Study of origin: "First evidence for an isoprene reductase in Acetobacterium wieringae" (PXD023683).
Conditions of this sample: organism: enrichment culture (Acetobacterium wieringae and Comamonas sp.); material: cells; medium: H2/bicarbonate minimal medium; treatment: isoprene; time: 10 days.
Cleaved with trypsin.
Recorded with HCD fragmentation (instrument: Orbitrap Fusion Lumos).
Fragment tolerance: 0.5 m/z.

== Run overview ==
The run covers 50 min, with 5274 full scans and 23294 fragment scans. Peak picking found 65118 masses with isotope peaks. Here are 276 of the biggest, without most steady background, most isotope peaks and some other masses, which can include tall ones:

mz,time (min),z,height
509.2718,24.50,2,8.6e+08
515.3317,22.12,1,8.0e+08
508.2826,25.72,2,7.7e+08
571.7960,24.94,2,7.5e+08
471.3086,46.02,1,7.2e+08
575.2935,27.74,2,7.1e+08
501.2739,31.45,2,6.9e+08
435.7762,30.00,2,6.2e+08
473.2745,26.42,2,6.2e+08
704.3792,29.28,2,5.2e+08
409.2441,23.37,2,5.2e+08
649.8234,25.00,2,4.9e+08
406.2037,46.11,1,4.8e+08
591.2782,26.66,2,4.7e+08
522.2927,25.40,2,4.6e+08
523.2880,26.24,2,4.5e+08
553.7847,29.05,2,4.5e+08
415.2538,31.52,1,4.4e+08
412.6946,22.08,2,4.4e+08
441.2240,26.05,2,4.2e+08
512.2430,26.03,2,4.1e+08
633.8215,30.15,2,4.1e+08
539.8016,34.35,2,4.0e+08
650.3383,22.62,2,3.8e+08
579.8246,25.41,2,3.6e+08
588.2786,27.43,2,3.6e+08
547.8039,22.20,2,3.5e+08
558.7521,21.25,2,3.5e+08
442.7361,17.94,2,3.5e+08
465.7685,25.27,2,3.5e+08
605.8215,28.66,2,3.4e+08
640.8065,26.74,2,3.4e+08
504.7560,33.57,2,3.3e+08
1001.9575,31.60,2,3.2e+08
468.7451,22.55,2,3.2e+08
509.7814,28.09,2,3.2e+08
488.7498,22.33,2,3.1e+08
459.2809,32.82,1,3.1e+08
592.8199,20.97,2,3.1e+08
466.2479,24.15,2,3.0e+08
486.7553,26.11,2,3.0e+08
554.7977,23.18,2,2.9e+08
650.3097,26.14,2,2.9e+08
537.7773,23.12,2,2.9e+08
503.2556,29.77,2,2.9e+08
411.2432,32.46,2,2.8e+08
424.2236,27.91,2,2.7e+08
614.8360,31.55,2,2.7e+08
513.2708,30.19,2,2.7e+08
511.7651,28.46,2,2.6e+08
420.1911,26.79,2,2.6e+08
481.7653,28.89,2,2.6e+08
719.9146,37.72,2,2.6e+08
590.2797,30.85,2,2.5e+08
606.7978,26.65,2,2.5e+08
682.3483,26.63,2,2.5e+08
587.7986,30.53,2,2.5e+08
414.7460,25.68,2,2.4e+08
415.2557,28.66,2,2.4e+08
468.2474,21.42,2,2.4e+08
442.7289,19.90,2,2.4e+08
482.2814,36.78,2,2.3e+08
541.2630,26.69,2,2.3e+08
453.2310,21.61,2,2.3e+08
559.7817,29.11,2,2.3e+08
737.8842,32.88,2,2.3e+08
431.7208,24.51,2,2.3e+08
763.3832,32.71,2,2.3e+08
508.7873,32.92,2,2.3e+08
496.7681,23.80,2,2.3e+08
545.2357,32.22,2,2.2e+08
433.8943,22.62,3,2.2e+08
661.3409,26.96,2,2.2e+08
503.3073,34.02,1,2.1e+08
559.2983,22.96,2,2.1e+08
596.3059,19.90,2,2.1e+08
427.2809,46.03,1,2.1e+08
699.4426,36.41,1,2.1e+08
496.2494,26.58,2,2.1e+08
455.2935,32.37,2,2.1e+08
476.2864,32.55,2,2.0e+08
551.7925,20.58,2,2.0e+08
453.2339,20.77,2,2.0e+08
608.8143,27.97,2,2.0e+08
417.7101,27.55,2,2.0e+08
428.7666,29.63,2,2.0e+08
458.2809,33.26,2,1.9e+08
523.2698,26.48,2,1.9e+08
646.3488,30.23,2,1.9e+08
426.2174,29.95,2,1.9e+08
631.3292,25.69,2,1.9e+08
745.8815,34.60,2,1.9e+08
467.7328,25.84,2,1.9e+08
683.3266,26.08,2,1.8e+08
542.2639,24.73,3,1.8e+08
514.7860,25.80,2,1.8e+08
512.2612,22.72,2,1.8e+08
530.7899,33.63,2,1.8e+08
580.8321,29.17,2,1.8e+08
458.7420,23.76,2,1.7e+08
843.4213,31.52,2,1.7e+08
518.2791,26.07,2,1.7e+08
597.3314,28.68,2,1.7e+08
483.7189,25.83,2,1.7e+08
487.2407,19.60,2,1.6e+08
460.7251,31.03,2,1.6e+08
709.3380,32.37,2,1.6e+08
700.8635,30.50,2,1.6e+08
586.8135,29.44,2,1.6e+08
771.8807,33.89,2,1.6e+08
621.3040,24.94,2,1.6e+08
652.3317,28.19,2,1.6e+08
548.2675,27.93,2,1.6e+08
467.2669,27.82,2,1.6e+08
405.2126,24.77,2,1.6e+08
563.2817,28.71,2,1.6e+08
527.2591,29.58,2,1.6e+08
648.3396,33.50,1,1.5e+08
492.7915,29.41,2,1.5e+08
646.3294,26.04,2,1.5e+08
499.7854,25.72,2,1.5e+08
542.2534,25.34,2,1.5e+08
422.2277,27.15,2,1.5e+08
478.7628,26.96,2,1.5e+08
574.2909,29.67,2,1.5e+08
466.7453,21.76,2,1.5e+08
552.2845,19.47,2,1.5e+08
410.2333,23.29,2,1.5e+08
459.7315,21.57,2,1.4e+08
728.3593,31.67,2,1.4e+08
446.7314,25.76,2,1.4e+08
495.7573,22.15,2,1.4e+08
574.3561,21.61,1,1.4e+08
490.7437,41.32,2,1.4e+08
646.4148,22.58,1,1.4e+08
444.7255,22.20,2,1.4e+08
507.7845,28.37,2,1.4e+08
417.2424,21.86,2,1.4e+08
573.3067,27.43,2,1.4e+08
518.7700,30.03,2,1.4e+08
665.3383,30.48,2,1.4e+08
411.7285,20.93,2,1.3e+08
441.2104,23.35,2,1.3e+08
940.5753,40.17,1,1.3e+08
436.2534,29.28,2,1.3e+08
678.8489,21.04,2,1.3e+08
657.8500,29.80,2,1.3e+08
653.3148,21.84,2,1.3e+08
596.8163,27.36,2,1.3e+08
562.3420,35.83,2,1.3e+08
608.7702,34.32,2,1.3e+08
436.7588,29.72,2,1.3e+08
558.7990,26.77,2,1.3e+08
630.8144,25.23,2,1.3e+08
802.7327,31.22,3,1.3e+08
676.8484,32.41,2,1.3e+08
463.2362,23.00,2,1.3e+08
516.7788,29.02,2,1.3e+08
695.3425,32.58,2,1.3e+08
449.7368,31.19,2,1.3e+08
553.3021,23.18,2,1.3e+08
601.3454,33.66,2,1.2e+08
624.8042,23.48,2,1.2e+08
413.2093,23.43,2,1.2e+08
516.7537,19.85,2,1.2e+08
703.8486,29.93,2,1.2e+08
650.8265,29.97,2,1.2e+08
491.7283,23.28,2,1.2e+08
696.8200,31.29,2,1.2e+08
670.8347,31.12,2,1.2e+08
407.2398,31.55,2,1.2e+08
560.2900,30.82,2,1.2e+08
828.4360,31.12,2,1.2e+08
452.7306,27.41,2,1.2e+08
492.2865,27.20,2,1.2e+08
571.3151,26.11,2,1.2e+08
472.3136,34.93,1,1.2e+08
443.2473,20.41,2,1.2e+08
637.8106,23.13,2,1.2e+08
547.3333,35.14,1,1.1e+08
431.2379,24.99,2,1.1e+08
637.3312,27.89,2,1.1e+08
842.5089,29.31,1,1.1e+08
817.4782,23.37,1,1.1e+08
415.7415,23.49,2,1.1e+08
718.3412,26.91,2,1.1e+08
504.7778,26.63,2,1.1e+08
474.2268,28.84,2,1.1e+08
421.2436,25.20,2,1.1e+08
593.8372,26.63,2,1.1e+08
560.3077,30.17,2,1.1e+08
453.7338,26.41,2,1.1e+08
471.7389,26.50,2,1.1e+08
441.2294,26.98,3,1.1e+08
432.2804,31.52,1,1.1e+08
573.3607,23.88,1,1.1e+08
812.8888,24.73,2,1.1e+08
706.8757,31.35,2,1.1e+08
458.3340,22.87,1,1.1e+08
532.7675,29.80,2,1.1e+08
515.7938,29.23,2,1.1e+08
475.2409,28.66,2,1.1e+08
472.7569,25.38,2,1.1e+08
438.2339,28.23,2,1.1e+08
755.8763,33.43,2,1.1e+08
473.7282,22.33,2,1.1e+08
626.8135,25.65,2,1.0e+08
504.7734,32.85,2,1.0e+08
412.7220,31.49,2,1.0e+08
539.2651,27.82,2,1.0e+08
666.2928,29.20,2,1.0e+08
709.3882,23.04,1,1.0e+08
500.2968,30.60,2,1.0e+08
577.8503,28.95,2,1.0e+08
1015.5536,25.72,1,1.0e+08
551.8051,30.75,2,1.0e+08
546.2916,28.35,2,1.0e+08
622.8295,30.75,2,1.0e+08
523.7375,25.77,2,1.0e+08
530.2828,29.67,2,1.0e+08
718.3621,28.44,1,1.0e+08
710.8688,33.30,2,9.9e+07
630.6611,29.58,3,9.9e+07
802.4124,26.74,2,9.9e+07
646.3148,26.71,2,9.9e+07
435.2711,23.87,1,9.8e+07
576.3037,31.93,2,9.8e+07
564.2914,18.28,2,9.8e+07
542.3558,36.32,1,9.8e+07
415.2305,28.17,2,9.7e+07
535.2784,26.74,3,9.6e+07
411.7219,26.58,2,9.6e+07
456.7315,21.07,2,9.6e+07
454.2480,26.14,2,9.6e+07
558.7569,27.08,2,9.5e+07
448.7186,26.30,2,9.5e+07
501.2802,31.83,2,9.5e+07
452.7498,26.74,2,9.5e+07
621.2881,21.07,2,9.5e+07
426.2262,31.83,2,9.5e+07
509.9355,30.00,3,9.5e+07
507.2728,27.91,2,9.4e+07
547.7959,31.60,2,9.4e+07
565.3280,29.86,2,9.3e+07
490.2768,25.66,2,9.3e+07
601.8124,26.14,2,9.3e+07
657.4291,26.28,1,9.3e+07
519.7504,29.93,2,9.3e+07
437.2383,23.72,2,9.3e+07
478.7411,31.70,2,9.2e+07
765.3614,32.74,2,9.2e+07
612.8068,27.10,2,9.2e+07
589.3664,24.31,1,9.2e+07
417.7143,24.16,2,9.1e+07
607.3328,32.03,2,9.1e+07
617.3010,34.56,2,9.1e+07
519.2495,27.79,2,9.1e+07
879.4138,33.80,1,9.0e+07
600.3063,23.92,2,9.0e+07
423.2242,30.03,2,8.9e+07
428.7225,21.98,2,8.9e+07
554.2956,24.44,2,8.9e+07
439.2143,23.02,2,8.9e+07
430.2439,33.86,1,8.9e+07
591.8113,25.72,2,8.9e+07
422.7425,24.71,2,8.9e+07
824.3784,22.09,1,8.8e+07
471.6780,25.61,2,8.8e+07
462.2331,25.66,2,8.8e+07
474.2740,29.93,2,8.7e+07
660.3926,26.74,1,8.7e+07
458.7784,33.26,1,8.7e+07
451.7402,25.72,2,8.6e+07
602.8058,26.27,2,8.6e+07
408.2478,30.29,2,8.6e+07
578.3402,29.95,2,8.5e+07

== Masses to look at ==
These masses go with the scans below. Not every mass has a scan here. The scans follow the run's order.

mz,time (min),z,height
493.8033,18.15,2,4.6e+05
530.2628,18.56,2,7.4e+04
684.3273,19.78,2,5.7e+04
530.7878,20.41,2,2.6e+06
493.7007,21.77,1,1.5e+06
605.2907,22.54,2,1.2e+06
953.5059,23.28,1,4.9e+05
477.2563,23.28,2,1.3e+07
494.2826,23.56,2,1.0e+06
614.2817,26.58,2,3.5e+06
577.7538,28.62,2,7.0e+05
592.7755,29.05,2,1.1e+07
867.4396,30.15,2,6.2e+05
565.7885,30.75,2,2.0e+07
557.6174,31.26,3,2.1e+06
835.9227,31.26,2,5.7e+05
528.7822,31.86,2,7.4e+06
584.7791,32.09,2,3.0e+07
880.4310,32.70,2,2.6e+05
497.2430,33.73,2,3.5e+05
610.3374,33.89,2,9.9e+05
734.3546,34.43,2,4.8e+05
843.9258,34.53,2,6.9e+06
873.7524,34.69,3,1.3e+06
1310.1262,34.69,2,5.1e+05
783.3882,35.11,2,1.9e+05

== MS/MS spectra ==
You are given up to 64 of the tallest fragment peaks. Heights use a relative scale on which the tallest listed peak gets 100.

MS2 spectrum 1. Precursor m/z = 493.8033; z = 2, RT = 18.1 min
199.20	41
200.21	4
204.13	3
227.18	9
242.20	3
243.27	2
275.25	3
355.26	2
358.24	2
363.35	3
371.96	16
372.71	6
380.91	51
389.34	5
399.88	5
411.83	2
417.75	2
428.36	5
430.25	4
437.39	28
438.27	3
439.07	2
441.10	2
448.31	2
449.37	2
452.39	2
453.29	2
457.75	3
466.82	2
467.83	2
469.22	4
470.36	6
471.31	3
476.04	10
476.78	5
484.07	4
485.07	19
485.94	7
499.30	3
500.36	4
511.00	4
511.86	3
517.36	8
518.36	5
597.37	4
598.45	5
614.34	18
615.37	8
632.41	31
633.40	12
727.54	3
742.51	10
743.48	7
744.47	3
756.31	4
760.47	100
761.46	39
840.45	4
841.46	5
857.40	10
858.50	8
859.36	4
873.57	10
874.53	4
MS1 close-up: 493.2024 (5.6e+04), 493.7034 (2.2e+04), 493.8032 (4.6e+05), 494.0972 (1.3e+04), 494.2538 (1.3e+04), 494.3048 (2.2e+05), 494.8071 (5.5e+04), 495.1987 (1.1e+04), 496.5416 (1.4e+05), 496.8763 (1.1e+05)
Explained peaks:
* 199.20 = a2
* 227.18 = b2
* 275.25 = y2
* 355.26 = b3
* 371.96 = y6-H2O^2
* 380.91 = y6^2
* 389.34 = y3
* 437.39 = y7^2
* 452.39 = b4-H2O
* 453.29 = b4-NH3
* 470.36 = b4
* 471.31 = b4 iso1
* 485.07 = prec-H2O^2
* 500.36 = y4-NH3
* 517.36 = y4
* 598.45 = b5
* 614.34 = y5-H2O
* 632.41 = y5
* 633.40 = y5 iso1
* 742.51 = y6-H2O
* 760.47 = y6
* 761.46 = y6 iso1
* 840.45 = b7
* 873.57 = y7
* 874.53 = y7 iso1
Call: LIKDQNKK (almost certain)

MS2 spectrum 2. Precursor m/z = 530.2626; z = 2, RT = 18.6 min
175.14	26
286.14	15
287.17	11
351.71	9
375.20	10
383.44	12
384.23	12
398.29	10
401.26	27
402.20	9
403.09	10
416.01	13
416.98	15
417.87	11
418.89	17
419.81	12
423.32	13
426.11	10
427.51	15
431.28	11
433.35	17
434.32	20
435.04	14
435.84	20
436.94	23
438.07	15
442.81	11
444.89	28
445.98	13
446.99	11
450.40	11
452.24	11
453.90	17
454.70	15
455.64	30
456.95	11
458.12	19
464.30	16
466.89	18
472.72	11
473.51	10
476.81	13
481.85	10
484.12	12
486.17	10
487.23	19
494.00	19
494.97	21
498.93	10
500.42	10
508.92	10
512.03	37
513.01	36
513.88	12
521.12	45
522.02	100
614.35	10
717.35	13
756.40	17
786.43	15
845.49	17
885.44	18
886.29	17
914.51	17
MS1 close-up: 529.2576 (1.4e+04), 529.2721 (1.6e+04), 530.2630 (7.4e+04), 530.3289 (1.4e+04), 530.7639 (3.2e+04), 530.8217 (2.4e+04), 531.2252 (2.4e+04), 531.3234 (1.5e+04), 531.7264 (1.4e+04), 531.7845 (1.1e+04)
Explained peaks:
* 175.14 = y1
* 286.14 = b2
* 375.20 = y3
* 521.12 = prec-H2O^2
* 614.35 = b5
* 756.40 = b7
* 885.44 = b8
Call: REQAEAAQ(deam)R (highly likely)

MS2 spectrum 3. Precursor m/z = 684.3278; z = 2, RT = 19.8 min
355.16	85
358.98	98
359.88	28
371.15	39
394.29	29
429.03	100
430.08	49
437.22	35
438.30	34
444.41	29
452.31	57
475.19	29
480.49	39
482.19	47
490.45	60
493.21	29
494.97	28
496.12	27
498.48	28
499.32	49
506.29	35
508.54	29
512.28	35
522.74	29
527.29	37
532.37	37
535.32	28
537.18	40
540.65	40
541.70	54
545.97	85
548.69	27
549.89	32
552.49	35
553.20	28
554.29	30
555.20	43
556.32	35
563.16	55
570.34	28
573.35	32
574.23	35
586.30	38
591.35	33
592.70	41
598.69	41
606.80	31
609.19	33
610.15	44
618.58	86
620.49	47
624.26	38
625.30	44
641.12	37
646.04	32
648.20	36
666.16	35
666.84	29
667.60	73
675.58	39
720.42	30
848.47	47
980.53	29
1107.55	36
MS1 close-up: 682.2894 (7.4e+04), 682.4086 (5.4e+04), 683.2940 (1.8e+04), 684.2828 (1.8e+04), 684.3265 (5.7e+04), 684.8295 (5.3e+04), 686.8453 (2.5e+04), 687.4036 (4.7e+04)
Explained peaks:
* 371.15 = y4-H2O
* 394.29 = b3
* 648.20 = y6
* 675.58 = prec-H2O^2
* 720.42 = b6
* 848.47 = b7
* 1107.55 = b9
Call: HQKPTQQMQQGG (almost certain)

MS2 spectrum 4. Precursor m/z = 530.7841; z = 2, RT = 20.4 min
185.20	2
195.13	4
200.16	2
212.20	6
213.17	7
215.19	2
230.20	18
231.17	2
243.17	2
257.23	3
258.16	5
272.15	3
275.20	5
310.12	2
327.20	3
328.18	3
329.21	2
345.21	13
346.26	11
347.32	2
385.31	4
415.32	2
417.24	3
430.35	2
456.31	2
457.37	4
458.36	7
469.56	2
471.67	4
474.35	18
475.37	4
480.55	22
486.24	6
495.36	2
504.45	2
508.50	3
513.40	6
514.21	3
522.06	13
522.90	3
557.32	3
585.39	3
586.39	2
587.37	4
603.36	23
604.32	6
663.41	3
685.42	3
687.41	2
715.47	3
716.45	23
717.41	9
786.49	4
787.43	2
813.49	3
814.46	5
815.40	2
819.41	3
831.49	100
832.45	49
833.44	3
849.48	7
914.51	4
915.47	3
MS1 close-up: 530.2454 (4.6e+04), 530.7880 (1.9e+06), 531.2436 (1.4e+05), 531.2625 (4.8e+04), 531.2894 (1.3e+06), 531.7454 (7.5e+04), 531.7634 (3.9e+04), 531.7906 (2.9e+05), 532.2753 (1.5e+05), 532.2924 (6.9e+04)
Explained peaks:
* 212.20 = b2-H2O
* 213.17 = b2-NH3
* 230.20 = b2
* 257.23 = y2-H2O
* 258.16 = y2-NH3
* 275.20 = y2
* 327.20 = b3-H2O
* 345.21 = b3
* 346.26 = y3
* 417.24 = y4
* 430.35 = a4
* 457.37 = y5-NH3
* 458.36 = b4
* 474.35 = y5
* 475.37 = y5 iso1
* 480.55 = y9^2
* 522.06 = prec-H2O^2
* 585.39 = y6-H2O
* 587.37 = b5
* 603.36 = y6
* 604.32 = y6 iso1
* 715.47 = b7
* 716.45 = y7
* 717.41 = y7 iso1
* 786.49 = b8
* 787.43 = b8 iso1
* 813.49 = y8-H2O
* 814.46 = y8-NH3
* 815.40 = y8-NH3 iso1
* 831.49 = y8
* 832.45 = y8 iso1
* 914.51 = b9
Call: TKDIEGAAQK (almost certain)

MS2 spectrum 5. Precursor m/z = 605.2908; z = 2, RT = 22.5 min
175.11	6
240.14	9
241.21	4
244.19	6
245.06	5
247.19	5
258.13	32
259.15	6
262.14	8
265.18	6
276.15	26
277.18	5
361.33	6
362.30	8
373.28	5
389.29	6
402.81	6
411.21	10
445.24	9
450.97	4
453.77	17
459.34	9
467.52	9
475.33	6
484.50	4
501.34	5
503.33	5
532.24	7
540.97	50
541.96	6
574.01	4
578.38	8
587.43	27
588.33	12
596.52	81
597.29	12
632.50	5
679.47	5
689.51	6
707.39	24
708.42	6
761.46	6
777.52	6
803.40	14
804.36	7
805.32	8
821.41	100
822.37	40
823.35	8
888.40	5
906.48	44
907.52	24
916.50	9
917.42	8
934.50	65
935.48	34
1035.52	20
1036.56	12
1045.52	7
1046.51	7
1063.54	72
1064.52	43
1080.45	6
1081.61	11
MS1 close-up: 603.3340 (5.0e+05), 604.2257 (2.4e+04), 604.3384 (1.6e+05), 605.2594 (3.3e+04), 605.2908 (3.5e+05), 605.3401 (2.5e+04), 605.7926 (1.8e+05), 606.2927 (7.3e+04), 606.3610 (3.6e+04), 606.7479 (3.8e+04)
Explained peaks:
* 265.18 = a2
* 276.15 = y2
* 389.29 = y3
* 411.21 = b6^2
* 459.34 = y7^2
* 503.33 = y4
* 540.97 = y8^2
* 578.38 = b4
* 596.52 = prec-H2O^2
* 632.50 = y5
* 707.39 = b5
* 708.42 = b5 iso1
* 761.46 = y6
* 803.40 = b6-H2O
* 821.41 = b6
* 822.37 = b6 iso1
* 916.50 = b7-H2O
* 934.50 = b7
* 935.48 = b7 iso1
* 1035.52 = a8
* 1045.52 = b8-H2O
* 1046.51 = b8-NH3
* 1063.54 = b8
* 1064.52 = b8 iso1
Call: EYREENIEK (almost certain)

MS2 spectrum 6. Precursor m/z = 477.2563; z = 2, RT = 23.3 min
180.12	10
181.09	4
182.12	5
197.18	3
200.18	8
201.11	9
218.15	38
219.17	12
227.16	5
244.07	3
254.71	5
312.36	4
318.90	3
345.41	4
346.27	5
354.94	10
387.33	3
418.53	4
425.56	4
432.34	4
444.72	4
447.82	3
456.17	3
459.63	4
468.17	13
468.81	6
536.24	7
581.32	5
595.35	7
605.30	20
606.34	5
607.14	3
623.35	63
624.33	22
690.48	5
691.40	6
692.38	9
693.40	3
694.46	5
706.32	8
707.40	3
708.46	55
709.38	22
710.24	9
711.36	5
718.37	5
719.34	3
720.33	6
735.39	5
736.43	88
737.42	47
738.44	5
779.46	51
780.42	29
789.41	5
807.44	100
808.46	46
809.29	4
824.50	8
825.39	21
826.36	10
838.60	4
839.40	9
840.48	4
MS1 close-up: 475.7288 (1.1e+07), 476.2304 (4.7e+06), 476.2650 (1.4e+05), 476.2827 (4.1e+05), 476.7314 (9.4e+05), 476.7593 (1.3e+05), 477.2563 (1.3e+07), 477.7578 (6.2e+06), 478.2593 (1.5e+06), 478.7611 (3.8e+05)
Explained peaks:
* 200.18 = y2-H2O
* 218.15 = y2
* 227.16 = b2-NH3
* 468.17 = prec-H2O^2
* 536.24 = b4
* 581.32 = y5
* 595.35 = a5
* 605.30 = b5-H2O
* 623.35 = b5
* 624.33 = b5 iso1
* 692.38 = y6-H2O
* 718.37 = b6-H2O
* 736.43 = b6
* 737.42 = b6 iso1
* 789.41 = b7-H2O
* 807.44 = b7
* 808.46 = b7 iso1
Call: SREYSLAK (almost certain)

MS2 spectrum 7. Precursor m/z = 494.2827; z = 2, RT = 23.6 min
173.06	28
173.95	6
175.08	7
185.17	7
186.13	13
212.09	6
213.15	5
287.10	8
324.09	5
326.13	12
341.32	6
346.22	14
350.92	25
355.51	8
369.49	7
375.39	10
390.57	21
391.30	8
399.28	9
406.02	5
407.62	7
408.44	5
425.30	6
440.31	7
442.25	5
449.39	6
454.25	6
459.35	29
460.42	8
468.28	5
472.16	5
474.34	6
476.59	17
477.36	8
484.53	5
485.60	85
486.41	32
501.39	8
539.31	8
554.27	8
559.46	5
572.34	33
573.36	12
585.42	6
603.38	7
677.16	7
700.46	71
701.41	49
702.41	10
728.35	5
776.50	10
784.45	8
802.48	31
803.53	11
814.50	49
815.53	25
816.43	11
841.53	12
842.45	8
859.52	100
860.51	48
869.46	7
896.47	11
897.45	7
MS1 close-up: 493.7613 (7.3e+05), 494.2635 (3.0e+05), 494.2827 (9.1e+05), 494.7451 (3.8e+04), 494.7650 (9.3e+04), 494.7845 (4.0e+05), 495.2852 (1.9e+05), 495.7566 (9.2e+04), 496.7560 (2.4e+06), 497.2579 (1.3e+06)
Explained peaks:
* 175.08 = y1
* 186.13 = b2
* 287.10 = b3 or y5^2
* 346.22 = y3
* 399.28 = b4-NH3
* 442.25 = y4-NH3
* 459.35 = y4
* 460.42 = y4 iso1
* 485.60 = prec-H2O^2
* 572.34 = y5
* 573.36 = y5 iso1
* 701.41 = y6
* 702.41 = y6 iso1
* 784.45 = y7-H2O
* 802.48 = y7
* 803.53 = y7 iso1
* 841.53 = y8-H2O
* 859.52 = y8
* 860.51 = y8 iso1
Call: KGTEIIGNR (almost certain)

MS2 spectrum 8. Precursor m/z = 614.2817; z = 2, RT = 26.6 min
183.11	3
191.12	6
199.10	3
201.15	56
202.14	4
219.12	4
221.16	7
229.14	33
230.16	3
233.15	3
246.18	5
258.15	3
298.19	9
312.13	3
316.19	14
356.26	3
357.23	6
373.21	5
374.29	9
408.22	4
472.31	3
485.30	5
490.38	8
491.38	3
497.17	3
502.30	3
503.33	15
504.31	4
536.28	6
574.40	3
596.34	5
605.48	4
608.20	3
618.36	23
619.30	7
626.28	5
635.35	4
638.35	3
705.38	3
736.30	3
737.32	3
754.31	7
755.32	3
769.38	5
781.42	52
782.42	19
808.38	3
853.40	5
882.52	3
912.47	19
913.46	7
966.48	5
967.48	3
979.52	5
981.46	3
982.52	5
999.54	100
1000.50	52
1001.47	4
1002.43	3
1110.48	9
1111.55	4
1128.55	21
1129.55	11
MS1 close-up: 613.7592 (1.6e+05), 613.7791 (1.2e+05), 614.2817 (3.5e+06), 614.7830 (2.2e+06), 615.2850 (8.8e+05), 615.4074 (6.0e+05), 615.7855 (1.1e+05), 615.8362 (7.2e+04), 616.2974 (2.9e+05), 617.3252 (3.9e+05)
Explained peaks:
* 201.15 = a2
* 229.14 = b2
* 246.18 = y2
* 298.19 = b3-H2O
* 316.19 = b3
* 356.26 = y3-H2O
* 357.23 = y3-NH3
* 374.29 = y3
* 485.30 = y4-H2O
* 503.33 = y4
* 504.31 = y4 iso1
* 618.36 = y5
* 619.30 = y5 iso1
* 781.42 = y6
* 782.42 = y6 iso1
* 912.47 = y7
* 913.46 = y7 iso1
* 981.46 = y8-H2O
* 999.54 = y8
* 1000.50 = y8 iso1
* 1110.48 = y9-H2O
* 1128.55 = y9
* 1129.55 = y9 iso1
Call: VESMYDEQVK (almost certain)

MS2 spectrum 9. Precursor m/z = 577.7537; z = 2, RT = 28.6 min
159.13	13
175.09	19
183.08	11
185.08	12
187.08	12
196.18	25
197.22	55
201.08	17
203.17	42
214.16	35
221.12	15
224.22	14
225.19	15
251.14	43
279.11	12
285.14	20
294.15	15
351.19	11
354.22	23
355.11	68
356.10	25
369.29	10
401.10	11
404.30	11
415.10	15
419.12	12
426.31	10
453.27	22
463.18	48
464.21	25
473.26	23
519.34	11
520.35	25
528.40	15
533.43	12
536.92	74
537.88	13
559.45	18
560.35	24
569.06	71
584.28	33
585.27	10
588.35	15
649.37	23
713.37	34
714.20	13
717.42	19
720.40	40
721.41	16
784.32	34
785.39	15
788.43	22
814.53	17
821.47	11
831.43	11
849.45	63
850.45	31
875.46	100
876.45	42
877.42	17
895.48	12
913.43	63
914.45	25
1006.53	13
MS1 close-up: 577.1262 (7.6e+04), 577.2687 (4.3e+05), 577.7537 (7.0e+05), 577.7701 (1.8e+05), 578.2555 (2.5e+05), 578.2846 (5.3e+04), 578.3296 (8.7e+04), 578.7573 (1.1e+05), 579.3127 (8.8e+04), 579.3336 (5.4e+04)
Explained peaks:
* 175.09 = y1
* 214.16 = a2
* 224.22 = b2-H2O
* 225.19 = b2-NH3
* 354.22 = b3-NH3
* 453.27 = y3
* 569.06 = prec-H2O^2
* 584.28 = y4
* 585.27 = y4 iso1
* 713.37 = y5
* 714.20 = y5 iso1
* 784.32 = y6
* 785.39 = y6 iso1
* 831.43 = b7-H2O
* 849.45 = b7
* 850.45 = b7 iso1
* 913.43 = y7
* 914.45 = y7 iso1
Call: QIEAEMM(ox)MR (about even); else QIEAEM(ox)MMR (less likely); else QIEAEMMM(ox)R (less likely)

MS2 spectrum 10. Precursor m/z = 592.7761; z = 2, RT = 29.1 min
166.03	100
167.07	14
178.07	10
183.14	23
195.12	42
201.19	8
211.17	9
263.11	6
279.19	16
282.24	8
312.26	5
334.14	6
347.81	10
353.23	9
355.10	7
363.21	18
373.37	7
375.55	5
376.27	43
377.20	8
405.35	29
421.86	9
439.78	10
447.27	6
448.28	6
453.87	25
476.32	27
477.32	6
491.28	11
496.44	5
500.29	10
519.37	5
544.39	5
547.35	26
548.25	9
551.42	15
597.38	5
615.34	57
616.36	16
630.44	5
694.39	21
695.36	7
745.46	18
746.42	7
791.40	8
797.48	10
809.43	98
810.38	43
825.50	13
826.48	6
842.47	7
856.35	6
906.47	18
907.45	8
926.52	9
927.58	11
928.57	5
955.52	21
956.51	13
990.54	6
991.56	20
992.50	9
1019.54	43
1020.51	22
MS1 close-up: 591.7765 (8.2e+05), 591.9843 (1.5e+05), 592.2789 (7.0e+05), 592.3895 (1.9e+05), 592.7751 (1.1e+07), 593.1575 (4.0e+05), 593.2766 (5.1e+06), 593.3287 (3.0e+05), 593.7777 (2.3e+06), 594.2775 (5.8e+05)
Explained peaks:
* 166.03 = y1
* 195.12 = b2
* 279.19 = y2
* 347.81 = b7^2
* 363.21 = b4
* 376.27 = y3
* 377.20 = y3 iso1
* 405.35 = b8^2
* 448.28 = a5
* 453.87 = b9^2
* 476.32 = b5
* 477.32 = b5 iso1
* 491.28 = y4
* 519.37 = a6
* 547.35 = b6
* 548.25 = b6 iso1
* 694.39 = b7
* 695.36 = b7 iso1
* 791.40 = b8-H2O
* 809.43 = b8
* 810.38 = b8 iso1
* 906.47 = b9
* 907.45 = b9 iso1
* 990.54 = y9
* 991.56 = a10
* 1019.54 = b10
* 1020.51 = b10 iso1
Call: GHPALAM(ox)DPIM(ox) (almost certain)

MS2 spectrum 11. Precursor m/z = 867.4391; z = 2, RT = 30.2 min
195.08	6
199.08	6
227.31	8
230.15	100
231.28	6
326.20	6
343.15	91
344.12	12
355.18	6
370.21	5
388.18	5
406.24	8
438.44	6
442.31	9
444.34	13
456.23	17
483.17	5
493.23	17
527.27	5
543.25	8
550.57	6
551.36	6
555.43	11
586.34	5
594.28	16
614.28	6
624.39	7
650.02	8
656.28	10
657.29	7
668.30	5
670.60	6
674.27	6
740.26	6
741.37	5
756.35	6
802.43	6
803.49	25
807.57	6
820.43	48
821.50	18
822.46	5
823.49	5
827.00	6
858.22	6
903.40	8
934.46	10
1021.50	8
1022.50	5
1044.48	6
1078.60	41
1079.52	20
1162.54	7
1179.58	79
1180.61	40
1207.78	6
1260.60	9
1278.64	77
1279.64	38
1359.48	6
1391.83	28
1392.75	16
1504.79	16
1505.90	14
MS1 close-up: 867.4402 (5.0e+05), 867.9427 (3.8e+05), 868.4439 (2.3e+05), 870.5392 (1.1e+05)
Explained peaks:
* 230.15 = b2
* 326.20 = b3-NH3
* 343.15 = b3
* 388.18 = y3-H2O
* 406.24 = y3
* 438.44 = b4-H2O
* 456.23 = b4
* 493.23 = y4
* 555.43 = b5
* 594.28 = y5
* 656.28 = b6
* 802.43 = y7-H2O
* 803.49 = y7-NH3
* 820.43 = y7
* 821.50 = y7 iso1
* 934.46 = y8
* 1021.50 = y9
* 1022.50 = y9 iso1
* 1078.60 = y10
* 1079.52 = y10 iso1
* 1162.54 = y11-NH3
* 1179.58 = y11
* 1180.61 = y11 iso1
* 1260.60 = y12-H2O
* 1278.64 = y12
* 1279.64 = y12 iso1
* 1391.83 = y13
* 1392.75 = y13 iso1
* 1504.79 = y14
* 1505.90 = y14 iso1
Call: TQLIVTGSNPETSQMK (almost certain)

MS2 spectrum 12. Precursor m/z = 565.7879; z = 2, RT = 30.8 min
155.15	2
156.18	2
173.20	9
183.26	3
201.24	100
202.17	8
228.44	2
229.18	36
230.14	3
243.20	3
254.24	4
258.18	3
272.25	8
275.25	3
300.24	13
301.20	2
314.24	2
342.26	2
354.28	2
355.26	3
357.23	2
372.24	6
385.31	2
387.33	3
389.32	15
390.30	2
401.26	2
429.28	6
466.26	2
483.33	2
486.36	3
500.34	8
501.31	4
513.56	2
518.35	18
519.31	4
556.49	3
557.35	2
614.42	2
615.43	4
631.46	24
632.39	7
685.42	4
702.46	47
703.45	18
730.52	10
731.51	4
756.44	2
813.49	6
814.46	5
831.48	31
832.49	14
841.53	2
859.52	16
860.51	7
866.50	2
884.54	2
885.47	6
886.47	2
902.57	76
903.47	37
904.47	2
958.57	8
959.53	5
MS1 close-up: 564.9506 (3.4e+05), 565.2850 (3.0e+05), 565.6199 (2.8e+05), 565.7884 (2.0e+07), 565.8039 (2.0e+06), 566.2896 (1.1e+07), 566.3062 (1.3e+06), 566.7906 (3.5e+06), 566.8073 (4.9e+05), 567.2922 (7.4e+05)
Explained peaks:
* 201.24 = a2
* 229.18 = b2
* 258.18 = y2-NH3
* 272.25 = a3
* 275.25 = y2
* 300.24 = b3
* 372.24 = y3-NH3
* 389.32 = y3
* 390.30 = y3 iso1
* 401.26 = a4
* 429.28 = b4
* 518.35 = y4
* 519.31 = y4 iso1
* 614.42 = y5-NH3
* 631.46 = y5
* 632.39 = y5 iso1
* 685.42 = y6-NH3
* 702.46 = y6
* 703.45 = y6 iso1
* 813.49 = y7-H2O
* 831.48 = y7
* 832.49 = y7 iso1
* 884.54 = y8-H2O
* 885.47 = y8-NH3
* 886.47 = y8-NH3 iso1
* 902.57 = y8
* 903.47 = y8 iso1
Call: DIAEALENQK (almost certain)

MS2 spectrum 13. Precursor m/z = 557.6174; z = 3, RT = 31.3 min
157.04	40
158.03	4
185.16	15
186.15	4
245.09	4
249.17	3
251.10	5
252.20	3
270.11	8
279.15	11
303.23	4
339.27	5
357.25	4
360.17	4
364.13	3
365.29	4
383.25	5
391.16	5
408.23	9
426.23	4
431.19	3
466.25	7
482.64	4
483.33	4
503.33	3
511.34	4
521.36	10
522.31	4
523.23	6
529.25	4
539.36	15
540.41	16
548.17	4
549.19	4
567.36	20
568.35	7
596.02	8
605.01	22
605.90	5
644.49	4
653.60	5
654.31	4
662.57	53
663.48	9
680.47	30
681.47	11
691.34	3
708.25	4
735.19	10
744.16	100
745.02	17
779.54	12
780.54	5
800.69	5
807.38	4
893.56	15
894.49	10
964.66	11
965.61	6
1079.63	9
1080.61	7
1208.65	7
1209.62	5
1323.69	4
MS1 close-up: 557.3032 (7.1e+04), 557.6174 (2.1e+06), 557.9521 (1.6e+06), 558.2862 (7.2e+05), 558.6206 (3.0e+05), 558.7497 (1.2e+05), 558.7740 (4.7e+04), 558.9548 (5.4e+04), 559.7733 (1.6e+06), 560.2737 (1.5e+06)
Explained peaks:
* 157.04 = a2
* 185.16 = b2
* 303.23 = y2
* 466.25 = y3
* 540.41 = y9^2
* 567.36 = y4
* 568.35 = y4 iso1
* 596.02 = y10-H2O^2
* 605.01 = y10^2
* 662.57 = y11^2
* 680.47 = y5
* 681.47 = y5 iso1
* 744.16 = y12^2
* 779.54 = y6
* 780.54 = y6 iso1
* 800.69 = y13^2
* 893.56 = y7
* 894.49 = y7 iso1
* 964.66 = y8
* 965.61 = y8 iso1
* 1079.63 = y9
* 1080.61 = y9 iso1
* 1208.65 = y10
* 1209.62 = y10 iso1
* 1323.69 = y11
Call: ALYDEDANVLTYRK (almost certain)

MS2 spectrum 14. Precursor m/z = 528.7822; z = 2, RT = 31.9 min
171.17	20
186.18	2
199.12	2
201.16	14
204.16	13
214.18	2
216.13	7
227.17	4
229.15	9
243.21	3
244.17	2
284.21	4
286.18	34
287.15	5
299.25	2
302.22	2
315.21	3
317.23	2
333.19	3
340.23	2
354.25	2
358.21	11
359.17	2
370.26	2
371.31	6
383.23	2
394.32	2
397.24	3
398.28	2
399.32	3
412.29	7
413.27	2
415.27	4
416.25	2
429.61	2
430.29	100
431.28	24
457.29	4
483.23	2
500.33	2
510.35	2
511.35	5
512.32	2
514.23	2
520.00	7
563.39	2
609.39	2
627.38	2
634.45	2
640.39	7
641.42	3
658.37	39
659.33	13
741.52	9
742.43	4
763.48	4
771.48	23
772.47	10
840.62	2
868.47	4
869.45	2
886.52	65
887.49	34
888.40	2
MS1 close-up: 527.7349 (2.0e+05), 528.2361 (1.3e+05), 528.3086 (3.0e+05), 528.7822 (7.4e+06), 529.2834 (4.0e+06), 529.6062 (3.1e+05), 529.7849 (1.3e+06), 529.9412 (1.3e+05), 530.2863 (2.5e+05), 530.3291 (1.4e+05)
Explained peaks:
* 171.17 = b2
* 204.16 = y2
* 286.18 = b3
* 315.21 = y3-H2O
* 333.19 = y3
* 371.31 = a4
* 399.32 = b4
* 412.29 = y4-H2O
* 430.29 = y4
* 431.28 = y4 iso1
* 510.35 = b5-H2O
* 511.35 = y5-H2O
* 609.39 = b6-H2O
* 627.38 = b6
* 640.39 = y6-H2O
* 658.37 = y6
* 659.33 = y6 iso1
* 771.48 = y7
* 772.47 = y7 iso1
* 868.47 = y8-H2O
* 886.52 = y8
* 887.49 = y8 iso1
Call: GIDLEVPEGK (almost certain)

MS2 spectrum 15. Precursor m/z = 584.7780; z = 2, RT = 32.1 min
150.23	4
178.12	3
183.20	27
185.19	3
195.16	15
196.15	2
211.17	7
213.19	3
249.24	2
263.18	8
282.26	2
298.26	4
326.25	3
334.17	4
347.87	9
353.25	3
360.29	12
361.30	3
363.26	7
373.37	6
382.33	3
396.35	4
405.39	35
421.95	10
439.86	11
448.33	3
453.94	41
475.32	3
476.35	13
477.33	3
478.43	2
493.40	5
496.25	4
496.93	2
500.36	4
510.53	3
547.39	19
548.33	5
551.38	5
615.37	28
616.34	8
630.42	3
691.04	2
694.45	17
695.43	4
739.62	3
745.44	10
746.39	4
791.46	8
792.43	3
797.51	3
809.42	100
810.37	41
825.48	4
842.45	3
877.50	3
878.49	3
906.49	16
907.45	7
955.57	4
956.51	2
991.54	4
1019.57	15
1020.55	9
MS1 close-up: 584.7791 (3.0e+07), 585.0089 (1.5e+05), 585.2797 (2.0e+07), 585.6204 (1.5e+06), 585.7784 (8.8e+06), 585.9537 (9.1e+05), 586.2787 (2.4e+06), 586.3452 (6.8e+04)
Relative to scan 10, the neutral mass is about 16.00 Da lighter. Shared peaks include that scan's b6, b7, b7^2, b8, b8^2, b9, b9^2 and b10. Shifted by that mass: that scan's y1 to 150.23, y2 to 263.18, y3 to 360.29, y4 to 475.32.
Explained peaks:
* 150.23 = y1
* 195.16 = b2
* 263.18 = y2
* 347.87 = b7^2
* 360.29 = y3
* 361.30 = y3 iso1
* 363.26 = b4
* 405.39 = b8^2
* 448.33 = a5
* 453.94 = b9^2
* 475.32 = y4
* 476.35 = b5
* 477.33 = b5 iso1
* 547.39 = b6
* 548.33 = b6 iso1
* 694.45 = b7
* 695.43 = b7 iso1
* 791.46 = b8-H2O
* 792.43 = b8-H2O iso1
* 809.42 = b8
* 810.37 = b8 iso1
* 877.50 = y8
* 906.49 = b9
* 907.45 = b9 iso1
* 991.54 = a10
* 1019.57 = b10
* 1020.55 = b10 iso1
Call: GHPALAM(ox)DPIM (almost certain)

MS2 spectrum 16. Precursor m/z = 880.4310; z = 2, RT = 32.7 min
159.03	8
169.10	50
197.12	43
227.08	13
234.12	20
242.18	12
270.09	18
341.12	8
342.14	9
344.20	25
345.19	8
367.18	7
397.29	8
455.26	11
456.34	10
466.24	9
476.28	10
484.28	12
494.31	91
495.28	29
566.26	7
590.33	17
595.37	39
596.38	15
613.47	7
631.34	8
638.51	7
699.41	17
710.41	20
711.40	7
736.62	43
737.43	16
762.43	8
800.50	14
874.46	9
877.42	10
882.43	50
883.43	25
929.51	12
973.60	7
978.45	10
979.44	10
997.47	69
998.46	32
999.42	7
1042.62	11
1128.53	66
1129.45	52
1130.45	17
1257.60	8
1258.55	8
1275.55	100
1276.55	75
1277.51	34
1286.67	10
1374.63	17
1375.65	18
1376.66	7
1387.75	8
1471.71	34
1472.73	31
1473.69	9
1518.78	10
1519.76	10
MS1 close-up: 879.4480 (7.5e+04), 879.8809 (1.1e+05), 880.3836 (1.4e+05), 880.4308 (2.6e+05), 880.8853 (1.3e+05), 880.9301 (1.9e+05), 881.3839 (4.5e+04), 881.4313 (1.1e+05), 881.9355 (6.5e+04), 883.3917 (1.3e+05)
Explained peaks:
* 242.18 = b2
* 455.26 = y4-H2O
* 699.41 = y6
* 800.50 = y7
* 929.51 = y8
* 1042.62 = y9
* 1286.67 = y11
* 1387.75 = y12
* 1518.78 = y13
* 1519.76 = y13 iso1
Call: IQMTDELETPEQVAR (highly likely)

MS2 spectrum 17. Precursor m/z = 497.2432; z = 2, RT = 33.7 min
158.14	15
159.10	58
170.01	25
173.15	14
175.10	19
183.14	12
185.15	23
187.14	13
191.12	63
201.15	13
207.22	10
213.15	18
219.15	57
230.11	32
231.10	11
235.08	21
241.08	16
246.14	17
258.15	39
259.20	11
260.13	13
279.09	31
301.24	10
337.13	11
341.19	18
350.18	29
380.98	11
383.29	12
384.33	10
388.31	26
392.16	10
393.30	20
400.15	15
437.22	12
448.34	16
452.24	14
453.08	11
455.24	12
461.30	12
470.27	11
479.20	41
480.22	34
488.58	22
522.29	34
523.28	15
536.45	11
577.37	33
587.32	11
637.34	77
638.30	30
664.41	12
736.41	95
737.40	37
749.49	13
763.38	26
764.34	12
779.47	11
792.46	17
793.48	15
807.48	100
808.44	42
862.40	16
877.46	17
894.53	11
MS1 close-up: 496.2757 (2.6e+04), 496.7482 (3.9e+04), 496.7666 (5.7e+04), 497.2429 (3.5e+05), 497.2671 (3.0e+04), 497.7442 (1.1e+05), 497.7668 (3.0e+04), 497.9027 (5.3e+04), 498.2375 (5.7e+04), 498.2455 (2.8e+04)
Explained peaks:
* 158.14 = y1-NH3
* 175.10 = y1
* 230.11 = a2
* 246.14 = y2
* 258.15 = b2
* 393.30 = y3
* 522.29 = y4
* 523.28 = y4 iso1
* 637.34 = y5
* 638.30 = y5 iso1
* 736.41 = y6
* 737.40 = y6 iso1
* 807.48 = y7
* 808.44 = y7 iso1
Call: WAVDEFAR (almost certain)

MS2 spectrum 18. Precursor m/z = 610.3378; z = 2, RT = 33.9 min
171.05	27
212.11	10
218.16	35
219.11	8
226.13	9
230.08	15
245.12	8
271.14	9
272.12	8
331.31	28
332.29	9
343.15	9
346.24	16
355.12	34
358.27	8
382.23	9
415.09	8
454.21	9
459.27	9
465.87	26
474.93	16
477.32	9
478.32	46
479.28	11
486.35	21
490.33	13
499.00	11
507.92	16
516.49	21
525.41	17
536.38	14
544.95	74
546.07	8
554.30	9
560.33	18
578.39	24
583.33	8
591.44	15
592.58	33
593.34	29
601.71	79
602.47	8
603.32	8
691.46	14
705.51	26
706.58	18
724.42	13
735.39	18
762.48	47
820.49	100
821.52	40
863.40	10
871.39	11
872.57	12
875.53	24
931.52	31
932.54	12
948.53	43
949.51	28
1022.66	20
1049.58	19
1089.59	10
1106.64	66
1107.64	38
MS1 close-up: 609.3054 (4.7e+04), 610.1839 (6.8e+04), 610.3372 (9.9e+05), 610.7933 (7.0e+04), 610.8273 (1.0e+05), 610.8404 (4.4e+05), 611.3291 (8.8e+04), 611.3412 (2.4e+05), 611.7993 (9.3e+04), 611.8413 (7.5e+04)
Explained peaks:
* 171.05 = b2
* 218.16 = y2
* 331.31 = y3
* 382.23 = b4-H2O
* 474.93 = y8^2
* 478.32 = y4
* 479.28 = y4 iso1
* 525.41 = y9^2
* 591.44 = y5
* 601.71 = prec-H2O^2
* 705.51 = y6
* 724.42 = b7-H2O
* 820.49 = y7
* 821.52 = y7 iso1
* 871.39 = b8-H2O
* 931.52 = y8-NH3
* 932.54 = y8-NH3 iso1
* 948.53 = y8
* 949.51 = y8 iso1
* 1049.58 = y9
* 1089.59 = y10-NH3
* 1106.64 = y10
* 1107.64 = y10 iso1
Call: LGTQDNIFLAK (almost certain)

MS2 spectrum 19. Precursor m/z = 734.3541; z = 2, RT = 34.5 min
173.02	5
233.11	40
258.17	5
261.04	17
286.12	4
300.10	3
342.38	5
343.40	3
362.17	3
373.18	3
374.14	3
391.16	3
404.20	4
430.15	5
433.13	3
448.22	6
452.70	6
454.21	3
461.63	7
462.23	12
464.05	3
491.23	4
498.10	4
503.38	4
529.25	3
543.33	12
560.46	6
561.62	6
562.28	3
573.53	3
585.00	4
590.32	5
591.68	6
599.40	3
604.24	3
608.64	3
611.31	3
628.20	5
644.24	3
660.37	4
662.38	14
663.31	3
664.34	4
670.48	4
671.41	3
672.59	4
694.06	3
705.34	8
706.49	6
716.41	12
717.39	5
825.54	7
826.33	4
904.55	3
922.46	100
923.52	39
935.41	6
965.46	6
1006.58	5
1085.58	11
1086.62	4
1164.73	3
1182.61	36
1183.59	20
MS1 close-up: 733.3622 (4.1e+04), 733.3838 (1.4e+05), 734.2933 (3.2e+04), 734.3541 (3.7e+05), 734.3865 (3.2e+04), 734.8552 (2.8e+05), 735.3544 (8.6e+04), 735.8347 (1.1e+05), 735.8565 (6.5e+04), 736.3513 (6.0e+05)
Explained peaks:
* 173.02 = b2
* 258.17 = a3
* 286.12 = b3
* 430.15 = y4-H2O
* 448.22 = y4
* 543.33 = y5-H2O or y9^2
* 662.38 = y6
* 663.31 = y6 iso1
* 825.54 = y7
* 904.55 = y8-H2O
* 922.46 = y8
* 923.52 = y8 iso1
* 1085.58 = y9
* 1086.62 = y9 iso1
* 1182.61 = y10
* 1183.59 = y10 iso1
Call: DGLPYPYTIDDAK (almost certain)

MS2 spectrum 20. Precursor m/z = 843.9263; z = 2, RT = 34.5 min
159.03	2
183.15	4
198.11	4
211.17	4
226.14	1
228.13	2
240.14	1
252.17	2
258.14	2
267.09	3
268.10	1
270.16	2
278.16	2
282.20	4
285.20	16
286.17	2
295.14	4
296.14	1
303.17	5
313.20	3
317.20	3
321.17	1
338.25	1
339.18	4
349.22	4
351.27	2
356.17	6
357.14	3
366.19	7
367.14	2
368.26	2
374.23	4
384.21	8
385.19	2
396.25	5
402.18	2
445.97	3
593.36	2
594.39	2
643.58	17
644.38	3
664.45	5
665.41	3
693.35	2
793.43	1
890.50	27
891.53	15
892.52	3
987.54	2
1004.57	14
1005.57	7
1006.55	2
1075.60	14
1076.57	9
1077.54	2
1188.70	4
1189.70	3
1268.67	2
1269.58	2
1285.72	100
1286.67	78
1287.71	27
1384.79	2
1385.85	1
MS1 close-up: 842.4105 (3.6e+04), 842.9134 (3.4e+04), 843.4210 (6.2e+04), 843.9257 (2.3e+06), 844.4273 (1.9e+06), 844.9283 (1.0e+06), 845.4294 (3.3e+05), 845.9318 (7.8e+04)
Explained peaks:
* 198.11 = b3-H2O
* 285.20 = b4-H2O
* 303.17 = b4
* 317.20 = y3
* 374.23 = a5
* 384.21 = b5-H2O
* 385.19 = b5-H2O iso1
* 445.97 = y8^2
* 593.36 = y5
* 643.58 = y12^2
* 664.45 = y6
* 793.43 = y7
* 890.50 = y8
* 891.53 = y8 iso1
* 1004.57 = y9
* 1075.60 = y10
* 1188.70 = y11
* 1189.70 = y11 iso1
* 1268.67 = y12-NH3
* 1269.58 = y12-NH3 iso1
* 1285.72 = y12
* 1286.67 = y12 iso1
* 1384.79 = y13
* 1385.85 = y13 iso1
Call: GSASVPLANPEAFEAAR (almost certain)

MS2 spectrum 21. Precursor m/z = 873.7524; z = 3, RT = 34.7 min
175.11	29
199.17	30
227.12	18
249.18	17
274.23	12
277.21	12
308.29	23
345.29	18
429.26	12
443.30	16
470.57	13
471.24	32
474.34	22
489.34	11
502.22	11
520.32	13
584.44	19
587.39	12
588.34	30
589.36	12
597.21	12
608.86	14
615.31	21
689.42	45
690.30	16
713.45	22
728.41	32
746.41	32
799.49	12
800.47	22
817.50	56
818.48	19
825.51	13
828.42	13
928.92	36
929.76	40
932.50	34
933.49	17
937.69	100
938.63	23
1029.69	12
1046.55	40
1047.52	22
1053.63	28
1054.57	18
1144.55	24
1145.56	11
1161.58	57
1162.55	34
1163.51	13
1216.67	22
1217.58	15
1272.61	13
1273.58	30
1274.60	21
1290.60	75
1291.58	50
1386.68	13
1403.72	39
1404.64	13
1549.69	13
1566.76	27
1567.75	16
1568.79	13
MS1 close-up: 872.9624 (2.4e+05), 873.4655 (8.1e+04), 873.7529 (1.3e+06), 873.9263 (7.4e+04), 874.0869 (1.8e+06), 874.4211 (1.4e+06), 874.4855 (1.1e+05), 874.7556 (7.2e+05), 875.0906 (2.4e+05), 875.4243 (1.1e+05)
Explained peaks:
* 175.11 = y1
* 199.17 = a2
* 227.12 = b2
* 274.23 = y2
* 345.29 = y3
* 429.26 = b4
* 474.34 = y4
* 588.34 = y5
* 589.36 = y5 iso1
* 608.86 = b11^2
* 689.42 = y6
* 690.30 = y6 iso1
* 728.41 = b7-H2O
* 746.41 = b7
* 799.49 = y7-H2O
* 800.47 = y7-NH3
* 817.50 = y7
* 818.48 = y7 iso1
* 825.51 = b8-H2O
* 932.50 = y8
* 933.49 = y8 iso1
* 937.69 = y16^2
* 1046.55 = y9
* 1047.52 = y9 iso1
* 1053.63 = b10
* 1054.57 = b10 iso1
* 1144.55 = y10-NH3
* 1145.56 = y10-NH3 iso1
* 1161.58 = y10
* 1162.55 = y10 iso1
* 1216.67 = b11
* 1217.58 = b11 iso1
* 1272.61 = y11-H2O
* 1290.60 = y11
* 1291.58 = y11 iso1
* 1386.68 = y12-NH3
* 1403.72 = y12
* 1404.64 = y12 iso1
* 1549.69 = y13-NH3
* 1566.76 = y13
* 1567.75 = y13 iso1
Call: ILDSSETPPIYIEDNDQTNEAVR (almost certain)

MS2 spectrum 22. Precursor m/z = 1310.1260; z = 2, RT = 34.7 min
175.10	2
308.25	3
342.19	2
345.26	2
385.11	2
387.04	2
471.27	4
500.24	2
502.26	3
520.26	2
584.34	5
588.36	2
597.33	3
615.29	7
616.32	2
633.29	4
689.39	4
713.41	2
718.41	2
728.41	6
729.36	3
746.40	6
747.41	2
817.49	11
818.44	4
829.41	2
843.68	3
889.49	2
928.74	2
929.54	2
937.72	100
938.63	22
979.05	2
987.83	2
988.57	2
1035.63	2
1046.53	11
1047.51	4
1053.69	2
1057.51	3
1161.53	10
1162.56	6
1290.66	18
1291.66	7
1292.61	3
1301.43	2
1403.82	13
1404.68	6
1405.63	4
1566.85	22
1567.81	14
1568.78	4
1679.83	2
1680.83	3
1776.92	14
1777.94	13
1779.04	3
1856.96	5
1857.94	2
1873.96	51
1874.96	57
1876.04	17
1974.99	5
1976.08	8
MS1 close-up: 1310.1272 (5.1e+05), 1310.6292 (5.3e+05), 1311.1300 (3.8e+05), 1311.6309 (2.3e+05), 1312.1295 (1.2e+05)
The same neutral mass as scan 21, at another charge and at about the same time. Shared peaks include scan 21's y6, y7, y9, y10, y11, y12, y13 and y16^2.
Explained peaks:
* 175.10 = y1
* 342.19 = b3
* 345.26 = y3
* 588.36 = y5
* 689.39 = y6
* 718.41 = a7
* 728.41 = b7-H2O
* 746.40 = b7
* 747.41 = b7 iso1
* 817.49 = y7
* 818.44 = y7 iso1
* 937.72 = y16^2
* 979.05 = y17-H2O^2
* 1035.63 = b10-H2O
* 1046.53 = y9
* 1047.51 = y9 iso1
* 1053.69 = b10
* 1161.53 = y10
* 1162.56 = y10 iso1
* 1290.66 = y11
* 1291.66 = y11 iso1
* 1403.82 = y12
* 1404.68 = y12 iso1
* 1566.85 = y13
* 1567.81 = y13 iso1
* 1679.83 = y14
* 1776.92 = y15
* 1777.94 = y15 iso1
* 1856.96 = y16-NH3
* 1857.94 = y16-NH3 iso1
* 1873.96 = y16
* 1874.96 = y16 iso1
* 1974.99 = y17
Call: ILDSSETPPIYIEDNDQTNEAVR (almost certain)

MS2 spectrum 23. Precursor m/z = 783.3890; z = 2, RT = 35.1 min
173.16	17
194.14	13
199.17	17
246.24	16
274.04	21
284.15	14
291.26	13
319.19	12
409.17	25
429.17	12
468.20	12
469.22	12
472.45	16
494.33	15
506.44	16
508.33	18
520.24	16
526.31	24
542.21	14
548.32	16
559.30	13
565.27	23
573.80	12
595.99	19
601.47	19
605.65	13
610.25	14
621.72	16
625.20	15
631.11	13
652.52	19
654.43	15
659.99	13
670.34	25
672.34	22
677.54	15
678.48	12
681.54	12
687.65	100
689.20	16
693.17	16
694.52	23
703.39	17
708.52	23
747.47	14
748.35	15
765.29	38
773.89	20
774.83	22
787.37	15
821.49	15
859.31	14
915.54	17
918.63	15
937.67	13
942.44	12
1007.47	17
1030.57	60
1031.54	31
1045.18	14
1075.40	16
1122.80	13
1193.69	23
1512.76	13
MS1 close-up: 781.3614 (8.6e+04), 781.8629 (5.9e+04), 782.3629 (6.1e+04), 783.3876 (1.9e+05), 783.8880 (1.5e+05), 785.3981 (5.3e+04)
Explained peaks:
* 173.16 = a2
* 246.24 = y2
* 508.33 = a5
* 559.30 = y5
* 654.43 = y6-H2O
* 672.34 = y6
* 787.37 = y7
* 915.54 = y9
* 1007.47 = b10
* 1030.57 = y10
* 1031.54 = y10 iso1
* 1193.69 = y11
Call: VTDGYN(deam)GADLEAIVK (almost certain)

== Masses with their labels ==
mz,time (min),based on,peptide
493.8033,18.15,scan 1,LIKDQNKK
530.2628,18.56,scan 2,REQAEAAQ(deam)R
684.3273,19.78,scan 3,HQKPTQQMQQGG
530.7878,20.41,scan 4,TKDIEGAAQK
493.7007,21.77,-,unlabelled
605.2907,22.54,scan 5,EYREENIEK
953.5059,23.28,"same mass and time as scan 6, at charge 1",SREYSLAK
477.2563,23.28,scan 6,SREYSLAK
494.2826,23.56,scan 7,KGTEIIGNR
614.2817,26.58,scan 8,VESMYDEQVK
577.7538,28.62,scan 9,QIEAEMM(ox)MR (site uncertain)
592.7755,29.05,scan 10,GHPALAM(ox)DPIM(ox)
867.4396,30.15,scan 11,TQLIVTGSNPETSQMK
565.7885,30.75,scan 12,DIAEALENQK
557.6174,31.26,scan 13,ALYDEDANVLTYRK
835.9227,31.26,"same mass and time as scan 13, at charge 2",ALYDEDANVLTYRK
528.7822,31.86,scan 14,GIDLEVPEGK
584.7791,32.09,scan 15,GHPALAM(ox)DPIM
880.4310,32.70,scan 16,IQMTDELETPEQVAR
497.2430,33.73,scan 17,WAVDEFAR
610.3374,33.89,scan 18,LGTQDNIFLAK
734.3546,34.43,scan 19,DGLPYPYTIDDAK
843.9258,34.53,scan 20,GSASVPLANPEAFEAAR
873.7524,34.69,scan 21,ILDSSETPPIYIEDNDQTNEAVR
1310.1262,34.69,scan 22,ILDSSETPPIYIEDNDQTNEAVR
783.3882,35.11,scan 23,VTDGYN(deam)GADLEAIVK